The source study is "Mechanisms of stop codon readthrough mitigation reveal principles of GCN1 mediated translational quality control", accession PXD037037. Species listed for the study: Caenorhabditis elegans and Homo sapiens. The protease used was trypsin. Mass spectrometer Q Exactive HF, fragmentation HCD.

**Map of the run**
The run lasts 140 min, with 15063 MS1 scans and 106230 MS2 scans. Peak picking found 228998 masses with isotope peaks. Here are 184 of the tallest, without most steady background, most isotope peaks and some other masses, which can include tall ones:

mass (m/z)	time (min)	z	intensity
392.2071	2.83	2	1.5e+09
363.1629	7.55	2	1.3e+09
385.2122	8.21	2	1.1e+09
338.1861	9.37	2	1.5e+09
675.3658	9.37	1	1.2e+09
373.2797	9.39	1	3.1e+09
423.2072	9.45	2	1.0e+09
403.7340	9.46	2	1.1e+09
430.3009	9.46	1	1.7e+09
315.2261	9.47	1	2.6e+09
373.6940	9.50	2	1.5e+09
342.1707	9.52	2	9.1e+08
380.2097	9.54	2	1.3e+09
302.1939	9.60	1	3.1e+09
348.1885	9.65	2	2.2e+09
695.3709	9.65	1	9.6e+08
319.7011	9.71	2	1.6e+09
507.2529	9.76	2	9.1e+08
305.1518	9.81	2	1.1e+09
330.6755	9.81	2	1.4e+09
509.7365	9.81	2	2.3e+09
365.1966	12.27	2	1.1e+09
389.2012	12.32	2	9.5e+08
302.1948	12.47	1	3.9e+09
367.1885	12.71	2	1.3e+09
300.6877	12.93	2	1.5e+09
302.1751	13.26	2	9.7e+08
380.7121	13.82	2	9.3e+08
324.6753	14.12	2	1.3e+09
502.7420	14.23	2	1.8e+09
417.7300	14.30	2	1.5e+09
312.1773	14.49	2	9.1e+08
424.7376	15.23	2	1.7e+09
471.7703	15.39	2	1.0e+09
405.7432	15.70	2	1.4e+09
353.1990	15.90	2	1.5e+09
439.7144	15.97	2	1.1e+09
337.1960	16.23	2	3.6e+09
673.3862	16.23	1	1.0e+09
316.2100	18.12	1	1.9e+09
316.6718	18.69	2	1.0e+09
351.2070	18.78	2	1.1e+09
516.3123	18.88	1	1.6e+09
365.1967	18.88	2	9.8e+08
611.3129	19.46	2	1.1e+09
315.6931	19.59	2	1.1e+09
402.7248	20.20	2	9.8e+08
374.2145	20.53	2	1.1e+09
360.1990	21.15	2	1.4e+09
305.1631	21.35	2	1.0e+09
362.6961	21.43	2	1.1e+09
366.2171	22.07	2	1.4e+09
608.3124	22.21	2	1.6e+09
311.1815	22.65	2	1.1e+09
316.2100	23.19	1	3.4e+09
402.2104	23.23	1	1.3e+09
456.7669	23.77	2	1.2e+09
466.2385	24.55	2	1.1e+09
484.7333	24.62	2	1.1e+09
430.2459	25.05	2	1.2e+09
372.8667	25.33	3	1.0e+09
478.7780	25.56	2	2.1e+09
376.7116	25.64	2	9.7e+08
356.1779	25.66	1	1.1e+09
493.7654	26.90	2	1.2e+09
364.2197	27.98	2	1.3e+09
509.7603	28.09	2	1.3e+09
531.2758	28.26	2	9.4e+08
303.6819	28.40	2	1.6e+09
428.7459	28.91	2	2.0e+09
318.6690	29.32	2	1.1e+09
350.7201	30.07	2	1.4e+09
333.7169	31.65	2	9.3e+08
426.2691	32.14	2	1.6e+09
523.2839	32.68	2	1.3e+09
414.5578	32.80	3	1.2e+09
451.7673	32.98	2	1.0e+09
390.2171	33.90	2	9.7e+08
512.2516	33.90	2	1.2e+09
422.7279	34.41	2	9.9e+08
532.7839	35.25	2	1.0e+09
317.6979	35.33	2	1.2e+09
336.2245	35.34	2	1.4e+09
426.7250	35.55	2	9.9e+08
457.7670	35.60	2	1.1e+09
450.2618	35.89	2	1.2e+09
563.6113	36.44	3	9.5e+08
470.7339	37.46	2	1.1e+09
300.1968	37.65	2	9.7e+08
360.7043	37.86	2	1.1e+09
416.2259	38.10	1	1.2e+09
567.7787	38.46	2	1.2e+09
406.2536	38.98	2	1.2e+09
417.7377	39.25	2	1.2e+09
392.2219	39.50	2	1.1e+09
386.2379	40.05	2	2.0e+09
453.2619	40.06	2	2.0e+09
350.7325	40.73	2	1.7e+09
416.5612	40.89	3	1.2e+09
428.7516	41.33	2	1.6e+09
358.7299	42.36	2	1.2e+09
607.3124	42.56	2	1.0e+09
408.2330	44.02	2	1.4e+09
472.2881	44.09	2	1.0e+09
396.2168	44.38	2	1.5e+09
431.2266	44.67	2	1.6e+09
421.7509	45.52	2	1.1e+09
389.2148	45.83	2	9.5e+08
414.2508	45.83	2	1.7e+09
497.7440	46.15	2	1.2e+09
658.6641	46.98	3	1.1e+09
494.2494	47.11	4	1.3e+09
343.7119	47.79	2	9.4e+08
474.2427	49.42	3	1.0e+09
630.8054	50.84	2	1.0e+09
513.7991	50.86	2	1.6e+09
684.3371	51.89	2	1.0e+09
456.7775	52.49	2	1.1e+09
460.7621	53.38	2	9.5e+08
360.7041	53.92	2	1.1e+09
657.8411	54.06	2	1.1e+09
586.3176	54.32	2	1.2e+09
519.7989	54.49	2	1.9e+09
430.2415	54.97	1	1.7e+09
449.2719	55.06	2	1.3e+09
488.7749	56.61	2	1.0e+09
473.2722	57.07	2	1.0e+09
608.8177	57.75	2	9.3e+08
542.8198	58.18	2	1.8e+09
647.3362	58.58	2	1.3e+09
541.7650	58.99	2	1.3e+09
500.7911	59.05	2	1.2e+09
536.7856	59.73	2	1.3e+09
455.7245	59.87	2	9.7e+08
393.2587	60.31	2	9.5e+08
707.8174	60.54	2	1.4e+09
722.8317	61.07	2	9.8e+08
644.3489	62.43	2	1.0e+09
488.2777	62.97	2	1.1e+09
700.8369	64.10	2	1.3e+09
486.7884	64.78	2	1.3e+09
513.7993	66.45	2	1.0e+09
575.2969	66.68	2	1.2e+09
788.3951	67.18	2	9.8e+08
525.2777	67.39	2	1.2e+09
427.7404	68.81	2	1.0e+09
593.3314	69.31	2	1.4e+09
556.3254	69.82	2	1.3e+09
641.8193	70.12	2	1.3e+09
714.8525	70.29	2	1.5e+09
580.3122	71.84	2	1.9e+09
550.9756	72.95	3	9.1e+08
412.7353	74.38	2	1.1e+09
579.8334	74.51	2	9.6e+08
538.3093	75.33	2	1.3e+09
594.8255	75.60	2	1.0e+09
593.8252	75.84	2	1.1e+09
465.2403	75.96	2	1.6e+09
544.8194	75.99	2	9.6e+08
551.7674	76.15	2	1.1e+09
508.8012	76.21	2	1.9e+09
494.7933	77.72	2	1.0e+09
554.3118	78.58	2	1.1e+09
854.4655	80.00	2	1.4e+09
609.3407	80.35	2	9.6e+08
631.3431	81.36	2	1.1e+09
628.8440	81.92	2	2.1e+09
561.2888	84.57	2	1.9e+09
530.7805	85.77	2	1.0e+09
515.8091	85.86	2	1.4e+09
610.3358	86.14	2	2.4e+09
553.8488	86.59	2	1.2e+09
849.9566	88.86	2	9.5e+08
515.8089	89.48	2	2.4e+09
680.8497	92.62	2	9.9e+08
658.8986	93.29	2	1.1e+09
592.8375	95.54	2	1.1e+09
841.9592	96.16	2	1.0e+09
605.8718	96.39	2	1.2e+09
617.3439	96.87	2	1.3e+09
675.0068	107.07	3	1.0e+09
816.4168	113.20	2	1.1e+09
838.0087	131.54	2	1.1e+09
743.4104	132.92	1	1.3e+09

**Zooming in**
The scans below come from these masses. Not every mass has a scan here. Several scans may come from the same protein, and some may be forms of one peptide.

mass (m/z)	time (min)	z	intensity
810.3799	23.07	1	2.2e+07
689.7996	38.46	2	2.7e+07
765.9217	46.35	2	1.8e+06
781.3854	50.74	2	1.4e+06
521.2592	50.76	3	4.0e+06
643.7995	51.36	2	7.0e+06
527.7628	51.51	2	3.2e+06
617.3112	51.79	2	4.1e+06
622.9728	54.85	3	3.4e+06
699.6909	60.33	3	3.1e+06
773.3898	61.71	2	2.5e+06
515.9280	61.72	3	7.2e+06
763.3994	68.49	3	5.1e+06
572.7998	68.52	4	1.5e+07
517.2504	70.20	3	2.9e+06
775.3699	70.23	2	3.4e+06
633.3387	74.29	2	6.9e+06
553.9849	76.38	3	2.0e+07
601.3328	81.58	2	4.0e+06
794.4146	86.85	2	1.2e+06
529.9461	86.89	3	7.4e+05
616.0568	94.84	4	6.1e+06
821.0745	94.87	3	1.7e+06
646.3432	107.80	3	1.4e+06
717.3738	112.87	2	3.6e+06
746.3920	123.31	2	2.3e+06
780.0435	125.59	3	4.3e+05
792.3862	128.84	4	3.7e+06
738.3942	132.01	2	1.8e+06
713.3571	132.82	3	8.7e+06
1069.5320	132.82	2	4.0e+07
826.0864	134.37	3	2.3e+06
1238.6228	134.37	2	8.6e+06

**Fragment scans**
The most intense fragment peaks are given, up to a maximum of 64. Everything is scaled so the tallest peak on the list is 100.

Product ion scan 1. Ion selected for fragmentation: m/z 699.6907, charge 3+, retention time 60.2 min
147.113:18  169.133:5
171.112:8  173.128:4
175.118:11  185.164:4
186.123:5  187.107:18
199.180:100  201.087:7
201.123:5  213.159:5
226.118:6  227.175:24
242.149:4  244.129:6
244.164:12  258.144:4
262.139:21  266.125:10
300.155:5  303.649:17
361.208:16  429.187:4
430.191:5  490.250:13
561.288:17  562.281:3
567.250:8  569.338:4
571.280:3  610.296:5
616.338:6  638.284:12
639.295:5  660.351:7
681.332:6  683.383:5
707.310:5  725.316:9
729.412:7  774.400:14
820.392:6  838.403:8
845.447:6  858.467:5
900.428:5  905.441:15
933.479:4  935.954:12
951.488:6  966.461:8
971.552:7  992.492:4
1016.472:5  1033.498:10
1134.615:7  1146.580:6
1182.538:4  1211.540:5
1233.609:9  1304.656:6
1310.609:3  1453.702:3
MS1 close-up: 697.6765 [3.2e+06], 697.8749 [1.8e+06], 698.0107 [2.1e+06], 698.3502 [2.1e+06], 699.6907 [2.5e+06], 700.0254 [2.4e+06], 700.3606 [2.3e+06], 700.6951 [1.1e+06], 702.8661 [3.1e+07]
Possible peptides: {"IIGAK(cm)DHASIQMNVAEVDK": "more likely than not, 70%"}
Peak annotations:
147.113  y1
171.112  int(IG)
173.128  int(SI-CO)
199.180  a2
201.087  int(AE)
201.123  int(SI)
227.175  b2
242.149  int(IQ)
244.129  y2-H2O
258.144  int(AK(cm))
262.139  y2
300.155  int(VAE)
361.208  y3
430.191  int(GAK(cm)D)
490.250  y4
561.288  y5
660.351  y6
774.400  y7
905.441  y8
933.479  b9-H2O
935.954  y17++
951.488  b9
992.492  y18++
1016.472  y9-NH3
1033.498  y9
1146.580  y10
1233.609  y11
1304.656  y12

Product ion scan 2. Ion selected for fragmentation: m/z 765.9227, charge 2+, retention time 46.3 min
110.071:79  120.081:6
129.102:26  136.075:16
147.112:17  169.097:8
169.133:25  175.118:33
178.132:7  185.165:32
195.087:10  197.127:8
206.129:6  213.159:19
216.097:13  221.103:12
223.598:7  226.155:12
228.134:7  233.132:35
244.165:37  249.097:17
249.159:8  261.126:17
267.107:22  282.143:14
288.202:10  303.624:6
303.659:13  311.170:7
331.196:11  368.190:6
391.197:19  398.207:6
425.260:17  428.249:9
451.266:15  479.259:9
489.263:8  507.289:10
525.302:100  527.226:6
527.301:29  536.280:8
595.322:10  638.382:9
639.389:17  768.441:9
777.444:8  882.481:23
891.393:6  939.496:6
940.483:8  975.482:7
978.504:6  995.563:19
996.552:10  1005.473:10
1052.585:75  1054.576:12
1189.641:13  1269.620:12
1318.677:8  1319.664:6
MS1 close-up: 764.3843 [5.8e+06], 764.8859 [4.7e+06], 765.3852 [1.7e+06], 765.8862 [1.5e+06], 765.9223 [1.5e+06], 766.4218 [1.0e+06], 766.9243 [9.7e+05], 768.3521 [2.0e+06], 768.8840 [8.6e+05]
Possible peptides: {"LVEHGLNETIHIR": "almost certain, 99%"}
Peak annotations:
110.071  immonium H
175.118  y1
185.165  a2
213.159  b2
288.202  y2
425.260  y3
451.266  a4
479.259  b4
536.280  b5
595.322  y10++
639.389  y5
768.441  y6
882.481  y7
975.482  b9-H2O
995.563  y8
1052.585  y9
1189.641  y10
1318.677  y11

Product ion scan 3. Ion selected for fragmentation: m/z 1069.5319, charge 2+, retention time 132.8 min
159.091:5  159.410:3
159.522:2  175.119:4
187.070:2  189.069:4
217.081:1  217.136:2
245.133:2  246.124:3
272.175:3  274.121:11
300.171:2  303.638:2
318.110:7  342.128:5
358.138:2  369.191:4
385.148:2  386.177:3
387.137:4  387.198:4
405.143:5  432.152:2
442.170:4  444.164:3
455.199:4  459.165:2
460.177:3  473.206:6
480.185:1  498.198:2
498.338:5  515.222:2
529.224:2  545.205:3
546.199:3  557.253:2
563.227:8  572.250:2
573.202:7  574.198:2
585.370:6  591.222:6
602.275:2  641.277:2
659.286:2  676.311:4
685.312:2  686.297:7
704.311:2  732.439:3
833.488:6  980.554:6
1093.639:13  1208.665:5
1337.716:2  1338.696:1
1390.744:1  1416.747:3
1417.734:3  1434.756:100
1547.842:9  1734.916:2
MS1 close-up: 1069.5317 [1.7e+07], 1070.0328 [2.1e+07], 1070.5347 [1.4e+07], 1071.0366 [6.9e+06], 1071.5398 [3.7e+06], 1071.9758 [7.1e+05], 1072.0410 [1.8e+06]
Possible peptides: {"MGESWIPEDLFTFSPILR": "almost certain, 99%"}
Peak annotations:
159.091  immonium W
175.119  y1
187.070  int(GE)
189.069  b2
217.081  int(ES)
272.175  int(WI-CO)
300.171  int(WI)
318.110  b3
342.128  int(PED)
405.143  b4
498.338  y4
563.227  a5
585.370  y5
591.222  b5
676.311  a6
686.297  b6-H2O
704.311  b6
732.439  y6
833.488  y7
980.554  y8
1093.639  y9
1208.665  y10
1337.716  y11
1416.747  y12-H2O
1417.734  y12-NH3
1434.756  y12
1547.842  y13

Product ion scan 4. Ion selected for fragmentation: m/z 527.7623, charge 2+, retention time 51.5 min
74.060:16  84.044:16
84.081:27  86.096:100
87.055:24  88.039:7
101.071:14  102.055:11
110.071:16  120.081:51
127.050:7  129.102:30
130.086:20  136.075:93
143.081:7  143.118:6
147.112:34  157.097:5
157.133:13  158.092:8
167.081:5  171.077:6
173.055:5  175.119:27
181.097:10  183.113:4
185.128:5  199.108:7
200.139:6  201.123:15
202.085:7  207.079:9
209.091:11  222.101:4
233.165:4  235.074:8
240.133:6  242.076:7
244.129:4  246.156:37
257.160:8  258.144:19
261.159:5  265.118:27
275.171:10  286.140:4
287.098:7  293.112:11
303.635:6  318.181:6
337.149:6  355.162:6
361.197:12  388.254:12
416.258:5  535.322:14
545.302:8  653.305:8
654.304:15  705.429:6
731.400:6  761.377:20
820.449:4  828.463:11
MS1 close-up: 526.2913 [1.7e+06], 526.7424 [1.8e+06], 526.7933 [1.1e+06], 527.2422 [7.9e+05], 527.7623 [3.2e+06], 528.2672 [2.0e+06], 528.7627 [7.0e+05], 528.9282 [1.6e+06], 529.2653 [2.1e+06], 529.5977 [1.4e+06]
Possible peptides: {"M(ox)SDGLFLQK": "almost certain, 99%"}
Peak annotations:
84.044  immonium Q-NH3
84.081  immonium K-NH3
86.096  immonium L/I
88.039  immonium D
101.071  immonium Q
120.081  immonium F
129.102  y1-H2O
130.086  y1-NH3
147.112  y1
171.077  b2-CH4SO
207.079  a2
235.074  b2
257.160  y2-H2O
258.144  y2-NH3
275.171  y2
286.140  int(DGL)
318.181  int(GLF)
388.254  y3
535.322  y4
705.429  y6
820.449  y7

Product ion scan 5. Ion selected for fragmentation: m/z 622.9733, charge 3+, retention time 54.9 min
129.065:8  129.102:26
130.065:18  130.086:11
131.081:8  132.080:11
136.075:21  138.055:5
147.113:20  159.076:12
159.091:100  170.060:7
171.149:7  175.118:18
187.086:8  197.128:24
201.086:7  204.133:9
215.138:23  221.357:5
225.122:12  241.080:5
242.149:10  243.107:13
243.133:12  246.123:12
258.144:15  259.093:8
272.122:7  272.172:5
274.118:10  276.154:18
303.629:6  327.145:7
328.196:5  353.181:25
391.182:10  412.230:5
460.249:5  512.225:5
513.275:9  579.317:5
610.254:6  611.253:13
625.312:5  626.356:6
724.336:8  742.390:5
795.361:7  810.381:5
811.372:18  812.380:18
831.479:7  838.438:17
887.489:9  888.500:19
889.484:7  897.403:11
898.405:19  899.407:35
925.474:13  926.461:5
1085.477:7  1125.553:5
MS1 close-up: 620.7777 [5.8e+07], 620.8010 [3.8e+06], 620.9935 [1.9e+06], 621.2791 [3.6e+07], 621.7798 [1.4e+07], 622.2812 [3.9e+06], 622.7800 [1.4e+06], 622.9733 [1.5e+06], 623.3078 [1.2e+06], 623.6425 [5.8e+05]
Possible peptides: {"ELQLEEAESPDITHQK": "almost certain, 99%"}
Peak annotations:
129.102  y1-H2O
130.086  y1-NH3
147.113  y1
215.138  a2
225.122  b2-H2O
243.133  b2
258.144  y2-NH3
353.181  b3-H2O
412.230  y3
513.275  y4
626.356  y5
838.438  y7
925.474  y8
1125.553  y10

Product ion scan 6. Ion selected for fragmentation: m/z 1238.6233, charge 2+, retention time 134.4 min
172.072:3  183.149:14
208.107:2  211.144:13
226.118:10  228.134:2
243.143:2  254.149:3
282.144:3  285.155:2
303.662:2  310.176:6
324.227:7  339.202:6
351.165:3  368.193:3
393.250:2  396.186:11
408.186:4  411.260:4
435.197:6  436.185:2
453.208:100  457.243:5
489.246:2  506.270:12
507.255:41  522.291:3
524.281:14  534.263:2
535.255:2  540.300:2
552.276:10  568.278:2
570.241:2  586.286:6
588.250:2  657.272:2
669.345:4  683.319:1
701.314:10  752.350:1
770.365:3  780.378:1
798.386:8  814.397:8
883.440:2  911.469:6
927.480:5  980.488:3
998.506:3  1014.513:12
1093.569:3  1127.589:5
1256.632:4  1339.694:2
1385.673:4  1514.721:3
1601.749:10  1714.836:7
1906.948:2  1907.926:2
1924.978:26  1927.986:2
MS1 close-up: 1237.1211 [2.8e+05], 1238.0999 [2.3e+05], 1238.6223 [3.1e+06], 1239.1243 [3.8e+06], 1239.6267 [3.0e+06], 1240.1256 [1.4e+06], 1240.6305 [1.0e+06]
Possible peptides: {"(pyro)-QGLNGVPILSEEELSLLDEFYK": "almost certain, 99%"}
Peak annotations:
172.072  int(NG)
183.149  int(PI-CO)
211.144  int(PI)
228.134  int(LN)
254.149  a3
282.144  b3
285.155  int(GLN)
310.176  y2
324.227  int(PIL)
368.193  a4
396.186  b4
411.260  int(PILS)
435.197  b5-H2O
436.185  b5-NH3
453.208  b5
457.243  y3
524.281  a6
534.263  b6-H2O
535.255  b6-NH3
540.300  int(PILSE)
552.276  b6
568.278  y4-H2O
586.286  y4
669.345  int(PILSEE)
701.314  y5
814.397  y6
927.480  y7
1014.513  y8
1127.589  y9
1256.632  y10
1385.673  y11
1514.721  y12
1601.749  y13
1714.836  y14
1906.948  y16-H2O
1924.978  y16

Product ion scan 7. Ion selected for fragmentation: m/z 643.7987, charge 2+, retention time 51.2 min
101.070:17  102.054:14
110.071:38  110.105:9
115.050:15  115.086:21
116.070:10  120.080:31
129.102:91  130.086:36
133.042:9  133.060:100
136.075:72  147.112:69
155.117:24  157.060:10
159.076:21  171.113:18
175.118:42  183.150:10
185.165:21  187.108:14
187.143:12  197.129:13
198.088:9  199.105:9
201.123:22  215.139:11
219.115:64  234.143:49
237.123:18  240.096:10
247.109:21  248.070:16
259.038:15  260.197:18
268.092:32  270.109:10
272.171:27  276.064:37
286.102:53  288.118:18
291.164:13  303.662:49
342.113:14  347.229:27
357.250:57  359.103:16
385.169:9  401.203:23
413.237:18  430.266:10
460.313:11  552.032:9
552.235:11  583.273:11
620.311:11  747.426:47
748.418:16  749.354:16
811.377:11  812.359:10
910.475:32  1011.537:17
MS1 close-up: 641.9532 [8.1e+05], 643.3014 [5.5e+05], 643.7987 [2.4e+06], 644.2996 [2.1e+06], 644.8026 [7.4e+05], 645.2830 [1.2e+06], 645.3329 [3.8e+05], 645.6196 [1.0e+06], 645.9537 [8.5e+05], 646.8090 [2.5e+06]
Possible peptides: {"DC(cam)TYGTEIISK": "almost certain, 99%"}
Peak annotations:
102.054  immonium E
129.102  y1-H2O
130.086  y1-NH3
133.042  immonium C(cam)
136.075  immonium Y
147.112  y1
234.143  y2
248.070  a2
270.109  int(GTE-H2O)
276.064  b2
288.118  int(GTE)
347.229  y3
359.103  b3-H2O
401.203  int(GTEI)
460.313  y4
747.426  y7
910.475  y8
1011.537  y9

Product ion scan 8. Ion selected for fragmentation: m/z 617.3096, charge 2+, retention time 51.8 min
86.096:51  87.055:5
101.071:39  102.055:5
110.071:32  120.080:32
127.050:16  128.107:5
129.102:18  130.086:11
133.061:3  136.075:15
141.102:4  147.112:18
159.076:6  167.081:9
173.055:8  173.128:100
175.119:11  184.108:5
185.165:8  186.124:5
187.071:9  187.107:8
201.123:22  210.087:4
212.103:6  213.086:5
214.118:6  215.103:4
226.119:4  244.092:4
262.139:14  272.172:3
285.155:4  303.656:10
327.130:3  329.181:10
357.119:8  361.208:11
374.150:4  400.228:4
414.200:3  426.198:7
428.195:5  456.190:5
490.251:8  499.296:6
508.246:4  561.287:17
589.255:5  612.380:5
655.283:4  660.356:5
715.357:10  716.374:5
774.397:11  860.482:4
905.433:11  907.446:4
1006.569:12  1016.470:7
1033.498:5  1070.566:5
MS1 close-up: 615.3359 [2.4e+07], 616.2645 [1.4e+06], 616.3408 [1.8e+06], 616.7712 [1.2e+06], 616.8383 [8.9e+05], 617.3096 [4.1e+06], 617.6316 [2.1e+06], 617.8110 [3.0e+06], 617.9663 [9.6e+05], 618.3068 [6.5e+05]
Possible peptides: {"SIQMNVAEVDK": "almost certain, 99%"}
Peak annotations:
86.096  immonium L/I
87.055  immonium N
101.071  immonium Q
102.055  immonium E
129.102  y1-H2O
130.086  y1-NH3
147.112  y1
173.128  a2
186.124  int(NV-CO)
187.107  int(VD-CO)
201.123  b2
214.118  int(NV)
215.103  int(VD)
262.139  y2
285.155  int(NVA)
329.181  b3
361.208  y3
374.150  int(QMN)
414.200  int(NVAE)
490.251  y4
508.246  y9-H2O++
561.287  y5
660.356  y6
774.397  y7
905.433  y8
1016.470  y9-NH3
1033.498  y9

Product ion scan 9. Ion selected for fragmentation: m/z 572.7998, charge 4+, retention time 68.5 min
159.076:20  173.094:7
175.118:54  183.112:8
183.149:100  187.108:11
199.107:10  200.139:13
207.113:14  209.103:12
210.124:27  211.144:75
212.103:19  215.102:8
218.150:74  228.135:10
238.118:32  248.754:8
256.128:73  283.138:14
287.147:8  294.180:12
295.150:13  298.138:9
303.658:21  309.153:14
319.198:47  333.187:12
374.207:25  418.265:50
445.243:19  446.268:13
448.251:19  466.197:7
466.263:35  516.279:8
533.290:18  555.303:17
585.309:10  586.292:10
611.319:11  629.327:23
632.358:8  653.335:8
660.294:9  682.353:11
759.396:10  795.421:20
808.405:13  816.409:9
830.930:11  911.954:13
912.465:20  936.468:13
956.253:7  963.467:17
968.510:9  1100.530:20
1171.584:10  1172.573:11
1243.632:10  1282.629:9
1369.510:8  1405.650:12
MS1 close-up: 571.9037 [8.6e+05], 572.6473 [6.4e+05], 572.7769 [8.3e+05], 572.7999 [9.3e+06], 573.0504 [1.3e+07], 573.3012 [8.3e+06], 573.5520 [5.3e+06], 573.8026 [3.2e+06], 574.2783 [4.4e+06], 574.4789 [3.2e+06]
Possible peptides: {"PGTPLYAAHFRPGQYVDVTAK": "almost certain, 99%"}
Peak annotations:
200.139  y2-H2O
218.150  y2
228.135  a3
238.118  b3-H2O
256.128  b3
283.138  int(PGQ)
319.198  y3
374.207  int(PLY)
418.265  y4
445.243  int(PLYA)
448.251  b5-H2O
466.263  b5
516.279  int(PLYAA)
533.290  y5
611.319  b6-H2O
629.327  b6
632.358  y6
653.335  int(PLYAAH)
660.294  int(PGQYVD)
682.353  b7-H2O
759.396  y13++
795.421  y7
911.954  y16++
963.467  y9-NH3
968.510  y17++

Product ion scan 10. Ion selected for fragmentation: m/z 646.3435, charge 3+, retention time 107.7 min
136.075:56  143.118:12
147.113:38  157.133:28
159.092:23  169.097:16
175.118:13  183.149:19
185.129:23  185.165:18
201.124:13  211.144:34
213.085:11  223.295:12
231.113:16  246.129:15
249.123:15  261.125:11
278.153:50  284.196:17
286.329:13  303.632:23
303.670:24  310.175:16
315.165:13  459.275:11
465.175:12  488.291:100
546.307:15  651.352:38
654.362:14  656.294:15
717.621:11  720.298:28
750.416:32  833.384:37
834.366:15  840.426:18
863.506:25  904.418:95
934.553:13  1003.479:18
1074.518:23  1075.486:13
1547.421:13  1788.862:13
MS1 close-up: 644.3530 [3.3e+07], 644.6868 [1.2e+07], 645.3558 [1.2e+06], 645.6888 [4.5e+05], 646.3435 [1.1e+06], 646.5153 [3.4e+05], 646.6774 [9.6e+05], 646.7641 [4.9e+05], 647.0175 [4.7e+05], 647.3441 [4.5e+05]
Possible peptides: {"M(ox)SDRVDLAVAIVYPLMK": "almost certain, 99%"}
Peak annotations:
136.075  immonium Y
147.113  y1
157.133  int(LA-CO)
183.149  int(PL-CO)
185.129  int(LA)
211.144  int(PL)
261.125  y2-NH3
278.153  y2
284.196  int(LAV)
488.291  y4
651.352  y5
720.298  b6
750.416  y6
833.384  b7
840.426  b8-CH4SO
863.506  y7
904.418  b8
1003.479  b9
1074.518  b10

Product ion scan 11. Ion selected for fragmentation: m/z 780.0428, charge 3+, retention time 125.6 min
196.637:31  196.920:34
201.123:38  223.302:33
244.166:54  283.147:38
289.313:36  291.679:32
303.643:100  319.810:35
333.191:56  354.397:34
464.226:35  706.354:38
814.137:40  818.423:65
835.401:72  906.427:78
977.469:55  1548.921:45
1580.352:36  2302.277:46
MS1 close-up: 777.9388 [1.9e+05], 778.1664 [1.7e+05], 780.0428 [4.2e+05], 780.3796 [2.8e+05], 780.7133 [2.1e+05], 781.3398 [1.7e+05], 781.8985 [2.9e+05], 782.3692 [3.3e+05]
Possible peptides: {"YHSLGLFPMDSLAAEIEGTMR": "highly likely, 90%"}
Peak annotations:
464.226  y4
706.354  y6
818.423  b7
835.401  y7
906.427  y8
977.469  y9

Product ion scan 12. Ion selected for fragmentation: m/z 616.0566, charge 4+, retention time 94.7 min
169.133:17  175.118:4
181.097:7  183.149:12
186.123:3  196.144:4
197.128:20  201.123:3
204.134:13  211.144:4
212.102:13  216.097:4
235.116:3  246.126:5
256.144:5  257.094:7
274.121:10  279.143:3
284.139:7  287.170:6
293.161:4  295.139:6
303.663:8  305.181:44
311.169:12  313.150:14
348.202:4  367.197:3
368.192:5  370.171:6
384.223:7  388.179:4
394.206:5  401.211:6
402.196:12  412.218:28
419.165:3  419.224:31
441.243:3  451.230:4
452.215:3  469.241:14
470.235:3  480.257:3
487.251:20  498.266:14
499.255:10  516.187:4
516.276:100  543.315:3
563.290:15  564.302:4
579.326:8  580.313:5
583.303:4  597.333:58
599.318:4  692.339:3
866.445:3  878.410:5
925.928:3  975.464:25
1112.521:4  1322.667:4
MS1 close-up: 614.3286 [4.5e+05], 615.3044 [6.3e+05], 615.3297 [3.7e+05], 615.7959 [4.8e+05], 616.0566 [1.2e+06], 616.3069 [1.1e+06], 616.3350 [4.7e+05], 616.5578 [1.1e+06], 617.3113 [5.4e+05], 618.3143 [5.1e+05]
Possible peptides: {"LC(cam)PLKDEPWPIHPWEPGSFR": "highly likely, 90%"}
Peak annotations:
175.118  y1
246.126  a2
274.121  b2
563.290  y5
692.339  y6
878.410  y7
975.464  y8
1112.521  y9
1322.667  y11

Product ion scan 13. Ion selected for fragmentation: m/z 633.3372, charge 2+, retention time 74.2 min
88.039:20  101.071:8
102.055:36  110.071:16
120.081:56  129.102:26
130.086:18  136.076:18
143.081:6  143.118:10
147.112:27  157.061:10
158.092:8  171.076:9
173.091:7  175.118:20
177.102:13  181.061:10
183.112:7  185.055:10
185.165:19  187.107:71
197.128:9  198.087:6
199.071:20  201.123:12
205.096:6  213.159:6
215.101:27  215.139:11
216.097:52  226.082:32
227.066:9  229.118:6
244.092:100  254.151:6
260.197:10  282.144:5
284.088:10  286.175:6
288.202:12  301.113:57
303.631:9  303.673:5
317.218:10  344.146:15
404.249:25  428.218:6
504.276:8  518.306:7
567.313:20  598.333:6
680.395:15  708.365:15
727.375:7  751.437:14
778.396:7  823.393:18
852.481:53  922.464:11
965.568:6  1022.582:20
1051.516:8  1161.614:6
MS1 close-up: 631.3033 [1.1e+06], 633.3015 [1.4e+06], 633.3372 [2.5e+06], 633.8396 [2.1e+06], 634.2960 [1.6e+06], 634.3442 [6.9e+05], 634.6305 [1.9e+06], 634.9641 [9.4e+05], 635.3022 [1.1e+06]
Possible peptides: {"NEGITALYSGLK": "almost certain, 99%"}
Peak annotations:
102.055  immonium E
129.102  y1-H2O
130.086  y1-NH3
136.076  immonium Y
147.112  y1
173.091  int(TA)
197.128  int(IT-H2O)
215.139  int(IT)
216.097  a2
226.082  b2-H2O
227.066  b2-NH3
244.092  b2
260.197  y2
284.088  b3-NH3
286.175  int(ITA)
301.113  b3
317.218  y3
404.249  y4
567.313  y5
680.395  y6
751.437  y7
852.481  y8
965.568  y9
1022.582  y10

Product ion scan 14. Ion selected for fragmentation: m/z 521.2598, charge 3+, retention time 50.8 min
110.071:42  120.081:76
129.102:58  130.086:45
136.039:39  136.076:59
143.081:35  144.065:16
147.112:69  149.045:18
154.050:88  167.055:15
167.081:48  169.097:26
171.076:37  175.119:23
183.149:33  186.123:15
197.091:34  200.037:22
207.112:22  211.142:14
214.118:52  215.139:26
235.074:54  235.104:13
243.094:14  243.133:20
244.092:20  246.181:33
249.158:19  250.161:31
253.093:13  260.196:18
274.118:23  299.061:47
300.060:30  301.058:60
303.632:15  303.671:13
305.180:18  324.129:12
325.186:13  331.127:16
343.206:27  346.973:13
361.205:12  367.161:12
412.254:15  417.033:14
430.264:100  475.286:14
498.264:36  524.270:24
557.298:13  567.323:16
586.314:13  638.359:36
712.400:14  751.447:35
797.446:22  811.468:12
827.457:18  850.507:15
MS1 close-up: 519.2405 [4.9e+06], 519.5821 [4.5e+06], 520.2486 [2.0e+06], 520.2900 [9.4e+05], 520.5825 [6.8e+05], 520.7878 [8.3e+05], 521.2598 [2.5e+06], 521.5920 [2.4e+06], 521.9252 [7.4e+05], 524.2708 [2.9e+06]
Possible peptides: {"SM(ox)FSDQVLAHPSVK": "almost certain, 99%"}
Peak annotations:
110.071  immonium H
120.081  immonium F
129.102  y1-H2O
130.086  y1-NH3
147.112  y1
171.076  b2-CH4SO
235.074  b2
246.181  y2
412.254  y4-H2O
430.264  y4
567.323  y5
638.359  y6
751.447  y7
850.507  y8

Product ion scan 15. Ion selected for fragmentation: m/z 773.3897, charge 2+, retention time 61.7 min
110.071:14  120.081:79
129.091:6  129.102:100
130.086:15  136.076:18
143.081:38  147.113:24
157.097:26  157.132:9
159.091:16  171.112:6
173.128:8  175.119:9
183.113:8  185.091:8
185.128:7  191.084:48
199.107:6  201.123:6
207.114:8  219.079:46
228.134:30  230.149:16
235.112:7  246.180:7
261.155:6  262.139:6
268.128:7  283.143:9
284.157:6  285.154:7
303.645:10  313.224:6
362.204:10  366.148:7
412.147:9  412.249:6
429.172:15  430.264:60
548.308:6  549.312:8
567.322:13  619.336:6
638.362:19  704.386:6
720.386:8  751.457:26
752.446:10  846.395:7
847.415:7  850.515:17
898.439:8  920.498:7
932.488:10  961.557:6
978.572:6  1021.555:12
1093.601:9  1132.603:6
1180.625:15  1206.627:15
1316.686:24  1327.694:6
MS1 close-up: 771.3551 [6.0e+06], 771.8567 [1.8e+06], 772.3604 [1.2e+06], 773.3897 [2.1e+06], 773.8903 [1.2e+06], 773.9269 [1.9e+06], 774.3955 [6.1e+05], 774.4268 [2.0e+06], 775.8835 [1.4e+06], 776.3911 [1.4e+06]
Compared with scan 14, this peptide measures about 15.99 Da lighter. The peaks in common include scan 14's y1, y2, y4, y5, y6 and y8. Moved by the same mass: scan 14's b2 to 219.079.
Possible peptides: {"SMFSDQVLAHPSVK": "almost certain, 99%"}
Peak annotations:
110.071  immonium H
120.081  immonium F
129.102  y1-H2O
130.086  y1-NH3
147.113  y1
157.132  int(LA-CO)
185.091  int(PS)
185.128  int(LA)
191.084  a2
219.079  b2
246.180  y2
366.148  b3
412.249  y4-H2O
430.264  y4
549.312  y5-H2O
567.322  y5
638.362  y6
850.515  y8
961.557  y9-NH3
978.572  y9
1093.601  y10
1180.625  y11
1327.694  y12
Likely interfering peptide: GVAIGQTSLTASVTNK, 2+, precursor 773.93. Ions: b2 157.097, b3 228.134, y2 261.155, y3 362.204, y6 619.336, y7 720.386, y9 920.498, y10 1021.555, y12 1206.627

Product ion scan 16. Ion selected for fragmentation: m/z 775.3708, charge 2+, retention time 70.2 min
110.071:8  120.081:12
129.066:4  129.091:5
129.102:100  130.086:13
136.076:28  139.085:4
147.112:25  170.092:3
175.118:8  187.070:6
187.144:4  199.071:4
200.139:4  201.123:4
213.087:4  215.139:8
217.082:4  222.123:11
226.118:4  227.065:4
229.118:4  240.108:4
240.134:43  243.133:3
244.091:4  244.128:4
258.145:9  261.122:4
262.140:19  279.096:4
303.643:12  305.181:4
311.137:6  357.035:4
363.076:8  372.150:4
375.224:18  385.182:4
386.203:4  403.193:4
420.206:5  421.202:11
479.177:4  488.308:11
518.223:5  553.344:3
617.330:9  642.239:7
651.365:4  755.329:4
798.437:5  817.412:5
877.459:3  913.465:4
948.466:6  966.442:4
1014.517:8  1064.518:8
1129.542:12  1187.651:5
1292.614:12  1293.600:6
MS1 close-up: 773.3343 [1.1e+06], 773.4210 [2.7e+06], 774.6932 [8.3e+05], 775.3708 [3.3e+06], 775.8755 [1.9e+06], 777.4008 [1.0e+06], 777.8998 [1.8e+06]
Possible peptides: {"EKYDTDFYILDK": "almost certain, 99%"}
Peak annotations:
120.081  immonium F
129.102  y1-H2O
130.086  y1-NH3
136.076  immonium Y
147.112  y1
199.071  int(DT-H2O)
201.123  int(LD-CO)
217.082  int(DT)
229.118  int(LD)
240.134  b2-H2O
244.128  y2-H2O
258.145  b2
262.140  y2
279.096  int(YD)
311.137  int(FY)
375.224  y3
403.193  b3-H2O
421.202  b3
479.177  int(DTDF)
488.308  y4
518.223  b4-H2O
651.365  y5
798.437  y6
913.465  y7
1014.517  y8
1129.542  y9
1292.614  y10

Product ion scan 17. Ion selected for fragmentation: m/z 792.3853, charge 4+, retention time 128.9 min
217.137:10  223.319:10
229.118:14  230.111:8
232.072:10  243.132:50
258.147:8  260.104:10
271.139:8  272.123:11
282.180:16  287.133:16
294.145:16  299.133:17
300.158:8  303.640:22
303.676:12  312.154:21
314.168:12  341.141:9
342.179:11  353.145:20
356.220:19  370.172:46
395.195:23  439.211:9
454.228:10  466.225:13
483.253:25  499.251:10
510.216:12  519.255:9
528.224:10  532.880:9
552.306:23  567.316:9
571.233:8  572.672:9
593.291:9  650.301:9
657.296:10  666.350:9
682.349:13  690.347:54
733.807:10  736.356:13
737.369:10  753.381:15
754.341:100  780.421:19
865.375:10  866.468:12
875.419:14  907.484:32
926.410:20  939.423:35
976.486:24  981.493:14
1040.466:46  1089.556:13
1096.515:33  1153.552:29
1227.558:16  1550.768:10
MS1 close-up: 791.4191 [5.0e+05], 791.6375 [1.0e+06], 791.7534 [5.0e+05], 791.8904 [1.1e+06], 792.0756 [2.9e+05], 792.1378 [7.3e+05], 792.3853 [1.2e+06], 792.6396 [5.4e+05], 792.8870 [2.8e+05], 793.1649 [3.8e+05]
Possible peptides: {"SNPAIQAAIDLTAGAAGGTAC(cam)VLTGQPFDTM(ox)K with an M+3 precursor": "highly likely, 90%"}
Peak annotations:
229.118  int(ID)
230.111  int(TAG)
232.072  int(AC(cam))
260.104  int(C(cam)V)
271.139  a3
282.180  int(PAI)
287.133  int(TGQ)
294.145  y2
299.133  b3
353.145  b4-NH3
370.172  b4
395.195  y3
466.225  b5-NH3
483.253  b5
510.216  y4
593.291  y5-CH4SO
657.296  y5
682.349  b7
690.347  y6-CH4SO
736.356  b8-NH3
753.381  b8
754.341  y6
865.375  y7-NH3
866.468  b9
875.419  y8-CH4SO
939.423  y8
981.493  b10
1040.466  y9
1089.556  y10-CH4SO
1153.552  y10

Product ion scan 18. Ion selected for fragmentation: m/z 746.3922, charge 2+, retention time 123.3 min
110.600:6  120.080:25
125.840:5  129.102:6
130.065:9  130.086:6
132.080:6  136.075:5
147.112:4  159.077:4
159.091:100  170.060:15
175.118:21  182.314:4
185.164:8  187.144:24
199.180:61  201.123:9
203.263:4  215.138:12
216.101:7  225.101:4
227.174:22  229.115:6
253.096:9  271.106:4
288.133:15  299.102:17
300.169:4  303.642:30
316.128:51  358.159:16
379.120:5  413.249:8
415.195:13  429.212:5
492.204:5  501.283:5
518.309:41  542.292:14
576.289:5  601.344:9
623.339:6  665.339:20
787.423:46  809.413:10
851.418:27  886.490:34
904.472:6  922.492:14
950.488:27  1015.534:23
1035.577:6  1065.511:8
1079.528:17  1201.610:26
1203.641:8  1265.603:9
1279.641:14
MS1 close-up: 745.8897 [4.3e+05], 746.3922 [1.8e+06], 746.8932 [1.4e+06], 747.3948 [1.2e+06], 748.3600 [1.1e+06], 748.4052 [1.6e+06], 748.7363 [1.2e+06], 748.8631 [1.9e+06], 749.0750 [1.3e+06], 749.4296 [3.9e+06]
Possible peptides: {"LIWEVWM(ox)PFVR": "almost certain, 99%"}
Peak annotations:
120.080  immonium F
159.091  immonium W
175.118  y1
199.180  a2
201.123  int(EV-CO)
227.174  b2
229.115  int(EV)
288.133  int(WE-CO)
300.169  int(IW)
316.128  int(WE)
413.249  b3
415.195  int(WEV)
429.212  int(IWE)
501.283  y4-NH3
518.309  y4
542.292  b4
601.344  y5-CH4SO
665.339  y5
787.423  y6-CH4SO
851.418  y6
886.490  y7-CH4SO
950.488  y7
1015.534  y8-CH4SO
1079.528  y8
1201.610  y9-CH4SO
1265.603  y9

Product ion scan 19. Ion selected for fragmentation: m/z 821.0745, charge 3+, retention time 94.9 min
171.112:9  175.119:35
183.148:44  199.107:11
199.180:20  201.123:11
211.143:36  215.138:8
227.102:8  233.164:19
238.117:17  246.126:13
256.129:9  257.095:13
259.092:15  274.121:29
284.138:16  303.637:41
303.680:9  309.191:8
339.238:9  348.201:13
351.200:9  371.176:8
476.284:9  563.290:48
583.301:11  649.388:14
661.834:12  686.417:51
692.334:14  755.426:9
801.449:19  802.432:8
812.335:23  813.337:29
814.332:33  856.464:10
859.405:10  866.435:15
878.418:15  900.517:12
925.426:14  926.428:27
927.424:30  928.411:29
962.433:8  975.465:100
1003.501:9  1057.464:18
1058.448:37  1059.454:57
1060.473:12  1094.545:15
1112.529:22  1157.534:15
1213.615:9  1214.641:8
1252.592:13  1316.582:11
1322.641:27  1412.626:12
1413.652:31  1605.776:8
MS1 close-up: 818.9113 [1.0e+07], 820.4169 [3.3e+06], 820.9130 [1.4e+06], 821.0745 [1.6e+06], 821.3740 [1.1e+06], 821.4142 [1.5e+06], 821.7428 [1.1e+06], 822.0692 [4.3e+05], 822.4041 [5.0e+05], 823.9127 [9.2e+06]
Same neutral mass as scan 12, in a different charge state and at about the same time. Recurring here: scan 12's b2, y1, y5, y6, y7, y8, y9 and y11.
Possible peptides: {"LC(cam)PLKDEPWPIHPWEPGSFR": "almost certain, 99%"}
Peak annotations:
175.119  y1
246.126  a2
274.121  b2
339.238  int(PLK)
348.201  int(PIH)
371.176  b3
563.290  y5
661.834  y11++
692.334  y6
859.405  y14-NH3++
878.418  y7
925.426  y15++
975.465  y8
1094.545  y18++
1112.529  y9
1322.641  y11
1605.776  y13

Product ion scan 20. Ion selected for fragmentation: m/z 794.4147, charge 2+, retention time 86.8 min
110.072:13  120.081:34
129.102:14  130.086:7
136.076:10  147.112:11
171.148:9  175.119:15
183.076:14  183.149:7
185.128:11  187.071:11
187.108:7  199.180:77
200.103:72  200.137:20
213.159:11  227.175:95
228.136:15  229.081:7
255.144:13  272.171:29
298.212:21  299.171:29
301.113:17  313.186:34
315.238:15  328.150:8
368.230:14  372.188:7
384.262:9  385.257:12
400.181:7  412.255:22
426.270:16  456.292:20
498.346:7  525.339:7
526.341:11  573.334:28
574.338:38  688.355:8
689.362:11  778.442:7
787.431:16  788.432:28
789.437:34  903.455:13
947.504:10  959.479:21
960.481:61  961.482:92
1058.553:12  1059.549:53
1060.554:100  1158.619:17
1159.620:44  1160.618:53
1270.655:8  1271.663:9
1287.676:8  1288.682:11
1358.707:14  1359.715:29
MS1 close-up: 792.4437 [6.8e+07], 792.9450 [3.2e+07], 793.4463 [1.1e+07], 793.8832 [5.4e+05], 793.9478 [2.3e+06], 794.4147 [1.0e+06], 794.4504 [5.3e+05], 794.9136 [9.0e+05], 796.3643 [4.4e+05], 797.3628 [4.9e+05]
Possible peptides: {"DANVQIASISEELAK": "highly likely, 90%"}
Peak annotations:
129.102  y1-H2O
130.086  y1-NH3
147.112  y1
187.071  b2
200.137  y2-H2O
301.113  b3
372.188  a4
400.181  b4
789.437  y7
947.504  y9

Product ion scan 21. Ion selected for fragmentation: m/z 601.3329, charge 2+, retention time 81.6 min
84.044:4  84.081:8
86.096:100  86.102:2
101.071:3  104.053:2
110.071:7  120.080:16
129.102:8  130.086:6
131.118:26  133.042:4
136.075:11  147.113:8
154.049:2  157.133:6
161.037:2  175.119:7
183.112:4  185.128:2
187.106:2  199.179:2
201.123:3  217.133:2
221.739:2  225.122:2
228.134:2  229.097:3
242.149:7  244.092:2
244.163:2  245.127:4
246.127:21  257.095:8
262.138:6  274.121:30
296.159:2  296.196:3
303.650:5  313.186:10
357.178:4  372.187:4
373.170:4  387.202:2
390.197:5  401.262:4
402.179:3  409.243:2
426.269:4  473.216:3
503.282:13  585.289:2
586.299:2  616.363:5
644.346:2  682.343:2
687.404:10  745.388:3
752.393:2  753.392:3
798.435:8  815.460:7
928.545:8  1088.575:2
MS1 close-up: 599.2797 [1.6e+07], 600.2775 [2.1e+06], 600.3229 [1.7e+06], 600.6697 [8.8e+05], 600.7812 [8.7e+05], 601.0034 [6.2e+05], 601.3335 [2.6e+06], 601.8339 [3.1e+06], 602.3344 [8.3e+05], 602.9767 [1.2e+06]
Possible peptides: {"IC(cam)IQAILQDK": "almost certain, 99%"}
Peak annotations:
84.044  immonium Q-NH3
84.081  immonium K-NH3
86.096  immonium L/I
101.071  immonium Q
129.102  y1-H2O
130.086  y1-NH3
133.042  immonium C(cam)
147.113  y1
157.133  int(AI-CO)
185.128  int(AI)
242.149  int(IQ)
244.092  int(QD)
246.127  a2
262.138  y2
274.121  b2
313.186  int(IQA)
357.178  int(LQD)
372.187  y3-H2O
373.170  y3-NH3
387.202  b3
390.197  y3
402.179  int(C(cam)IQ)
426.269  int(IQAI)
473.216  int(C(cam)IQA)
503.282  y4
586.299  b5
616.363  y5
687.404  y6
798.435  y7-NH3
815.460  y7
928.545  y8
1088.575  y9

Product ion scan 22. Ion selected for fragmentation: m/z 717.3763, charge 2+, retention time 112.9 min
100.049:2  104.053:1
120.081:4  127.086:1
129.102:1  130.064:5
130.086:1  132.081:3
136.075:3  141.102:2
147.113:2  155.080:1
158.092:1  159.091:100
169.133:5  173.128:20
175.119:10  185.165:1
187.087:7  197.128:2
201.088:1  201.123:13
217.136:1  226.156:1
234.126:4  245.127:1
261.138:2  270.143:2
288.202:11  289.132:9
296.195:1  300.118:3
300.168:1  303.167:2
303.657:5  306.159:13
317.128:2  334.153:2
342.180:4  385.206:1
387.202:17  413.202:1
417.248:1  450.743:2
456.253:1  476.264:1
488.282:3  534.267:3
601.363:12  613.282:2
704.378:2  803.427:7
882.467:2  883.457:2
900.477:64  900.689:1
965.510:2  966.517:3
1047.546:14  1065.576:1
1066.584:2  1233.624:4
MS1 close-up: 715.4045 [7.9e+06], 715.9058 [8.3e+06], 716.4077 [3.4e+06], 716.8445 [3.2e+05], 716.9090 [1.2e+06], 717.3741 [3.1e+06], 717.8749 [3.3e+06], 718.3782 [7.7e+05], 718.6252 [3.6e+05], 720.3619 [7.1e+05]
Possible peptides: {"SLWFPSDLAELR": "almost certain, 99%"}
Peak annotations:
120.081  immonium F
158.092  y1-NH3
159.091  immonium W
173.128  a2
175.119  y1
201.088  int(AE)
201.123  b2
245.127  int(FP)
288.202  y2
300.118  int(PSD)
300.168  int(LW)
306.159  int(WF-CO)
334.153  int(WF)
387.202  b3
413.202  int(PSDL)
417.248  y3
450.743  y8++
488.282  y4
534.267  b4
601.363  y5
613.282  int(PSDLAE)
803.427  y7
882.467  y8-H2O
883.457  y8-NH3
900.477  y8
1047.546  y9
1233.624  y10

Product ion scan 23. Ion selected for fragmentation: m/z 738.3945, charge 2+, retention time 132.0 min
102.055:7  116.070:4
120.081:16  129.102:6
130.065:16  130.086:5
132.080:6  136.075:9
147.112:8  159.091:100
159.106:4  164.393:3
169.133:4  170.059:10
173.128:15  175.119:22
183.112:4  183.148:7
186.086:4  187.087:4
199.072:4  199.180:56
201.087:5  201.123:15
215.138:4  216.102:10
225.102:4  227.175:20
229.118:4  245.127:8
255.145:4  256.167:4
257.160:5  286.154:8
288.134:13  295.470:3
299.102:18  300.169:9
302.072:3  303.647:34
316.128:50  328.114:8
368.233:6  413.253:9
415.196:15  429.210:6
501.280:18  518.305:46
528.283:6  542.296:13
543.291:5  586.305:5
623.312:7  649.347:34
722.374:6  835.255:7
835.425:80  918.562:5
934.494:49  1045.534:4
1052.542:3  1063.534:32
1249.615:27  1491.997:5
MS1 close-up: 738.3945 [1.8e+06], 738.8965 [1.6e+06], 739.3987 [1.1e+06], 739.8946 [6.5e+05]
Against scan 18, the neutral mass is about 16.00 Da lighter. Recurring here: that scan's b2, b3, b4, y1 and y4. Shifted by that mass: that scan's y5 to 649.347, y6 to 835.425, y7 to 934.494, y8 to 1063.534, y9 to 1249.615.
Possible peptides: {"LIWEVWMPFVR": "almost certain, 99%"}
Peak annotations:
102.055  immonium E
120.081  immonium F
159.091  immonium W
175.119  y1
199.180  a2
201.123  int(EV-CO)
227.175  b2
229.118  int(EV)
245.127  int(PF)
257.160  y2-NH3
286.154  int(VW)
288.134  int(WE-CO)
300.169  int(IW)
316.128  int(WE)
413.253  b3
415.196  int(WEV)
429.210  int(IWE)
501.280  y4-NH3
518.305  y4
528.283  int(IWEV)
542.296  b4
649.347  y5
835.425  y6
934.494  y7
1045.534  y8-H2O
1063.534  y8
1249.615  y9

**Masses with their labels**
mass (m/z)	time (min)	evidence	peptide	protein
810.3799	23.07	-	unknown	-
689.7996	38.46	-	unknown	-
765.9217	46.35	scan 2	LVEHGLNETIHIR	NUP54
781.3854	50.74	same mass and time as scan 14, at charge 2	SM(ox)FSDQVLAHPSVK	TFIP11
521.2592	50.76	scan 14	SM(ox)FSDQVLAHPSVK	TFIP11
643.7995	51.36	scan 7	DC(cam)TYGTEIISK	TFIP11
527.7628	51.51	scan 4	M(ox)SDGLFLQK	IDH3A
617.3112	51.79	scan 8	SIQMNVAEVDK	RPS21
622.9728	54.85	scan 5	ELQLEEAESPDITHQK	TRAK1
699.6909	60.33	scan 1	IIGAK(cm)DHASIQMNVAEVDK (uncertain)	RPS21, if the peptide is right
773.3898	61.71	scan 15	SMFSDQVLAHPSVK	TFIP11
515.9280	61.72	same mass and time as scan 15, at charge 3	SMFSDQVLAHPSVK	TFIP11
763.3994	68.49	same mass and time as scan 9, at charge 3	PGTPLYAAHFRPGQYVDVTAK	MRPL3
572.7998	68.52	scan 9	PGTPLYAAHFRPGQYVDVTAK	MRPL3
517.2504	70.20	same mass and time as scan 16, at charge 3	EKYDTDFYILDK	DARS1
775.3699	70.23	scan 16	EKYDTDFYILDK	DARS1
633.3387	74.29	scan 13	NEGITALYSGLK	SLC25A15
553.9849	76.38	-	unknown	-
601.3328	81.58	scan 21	IC(cam)IQAILQDK	TMEM214
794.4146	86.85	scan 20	DANVQIASISEELAK	TRAK1
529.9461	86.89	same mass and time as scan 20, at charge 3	DANVQIASISEELAK	TRAK1
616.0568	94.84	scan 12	LC(cam)PLKDEPWPIHPWEPGSFR	MRPL3
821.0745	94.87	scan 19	LC(cam)PLKDEPWPIHPWEPGSFR	MRPL3
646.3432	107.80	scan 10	M(ox)SDRVDLAVAIVYPLMK	TFIP11
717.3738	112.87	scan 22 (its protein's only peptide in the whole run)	SLWFPSDLAELR	TMEM41A (rests on one peptide)
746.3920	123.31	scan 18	LIWEVWM(ox)PFVR	TFIP11
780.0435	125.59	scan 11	YHSLGLFPMDSLAAEIEGTMR	TRAK1
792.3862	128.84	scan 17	SNPAIQAAIDLTAGAAGGTAC(cam)VLTGQPFDTM(ox)K with an M+3 precursor	SLC25A15
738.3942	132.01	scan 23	LIWEVWMPFVR	TFIP11
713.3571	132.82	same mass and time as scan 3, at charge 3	MGESWIPEDLFTFSPILR	COX15
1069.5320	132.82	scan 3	MGESWIPEDLFTFSPILR	COX15
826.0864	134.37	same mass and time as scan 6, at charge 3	(pyro)-QGLNGVPILSEEELSLLDEFYK	CAPRIN1
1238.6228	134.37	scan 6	(pyro)-QGLNGVPILSEEELSLLDEFYK	CAPRIN1

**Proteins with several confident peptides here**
- Scans 5, 11 and 20: 3 peptides of Trafficking kinesin-binding protein 1 (TRAK1, Q9UPV9, Homo sapiens). These scans cover residues 258-272, 363-383 and 385-400 of its 953 residues.
- Scans 7, 10, 14, 15, 18 and 23: 4 peptides of Tuftelin-interacting protein 11 (TFIP11, Q9UBB9, Homo sapiens). These scans cover residues 417-433, 444-454, 480-490 and 688-701 of its 837 residues.
- Scans 9, 12 and 19: 2 peptides of Large ribosomal subunit protein uL3m (MRPL3, P09001, Homo sapiens). These scans cover residues 77-96 and 189-209 of its 348 residues.
- Scans 13 and 17: 2 peptides of Mitochondrial ornithine transporter 1 (SLC25A15, Q9Y619, Homo sapiens). These scans cover residues 3-34 and 259-270 of its 301 residues.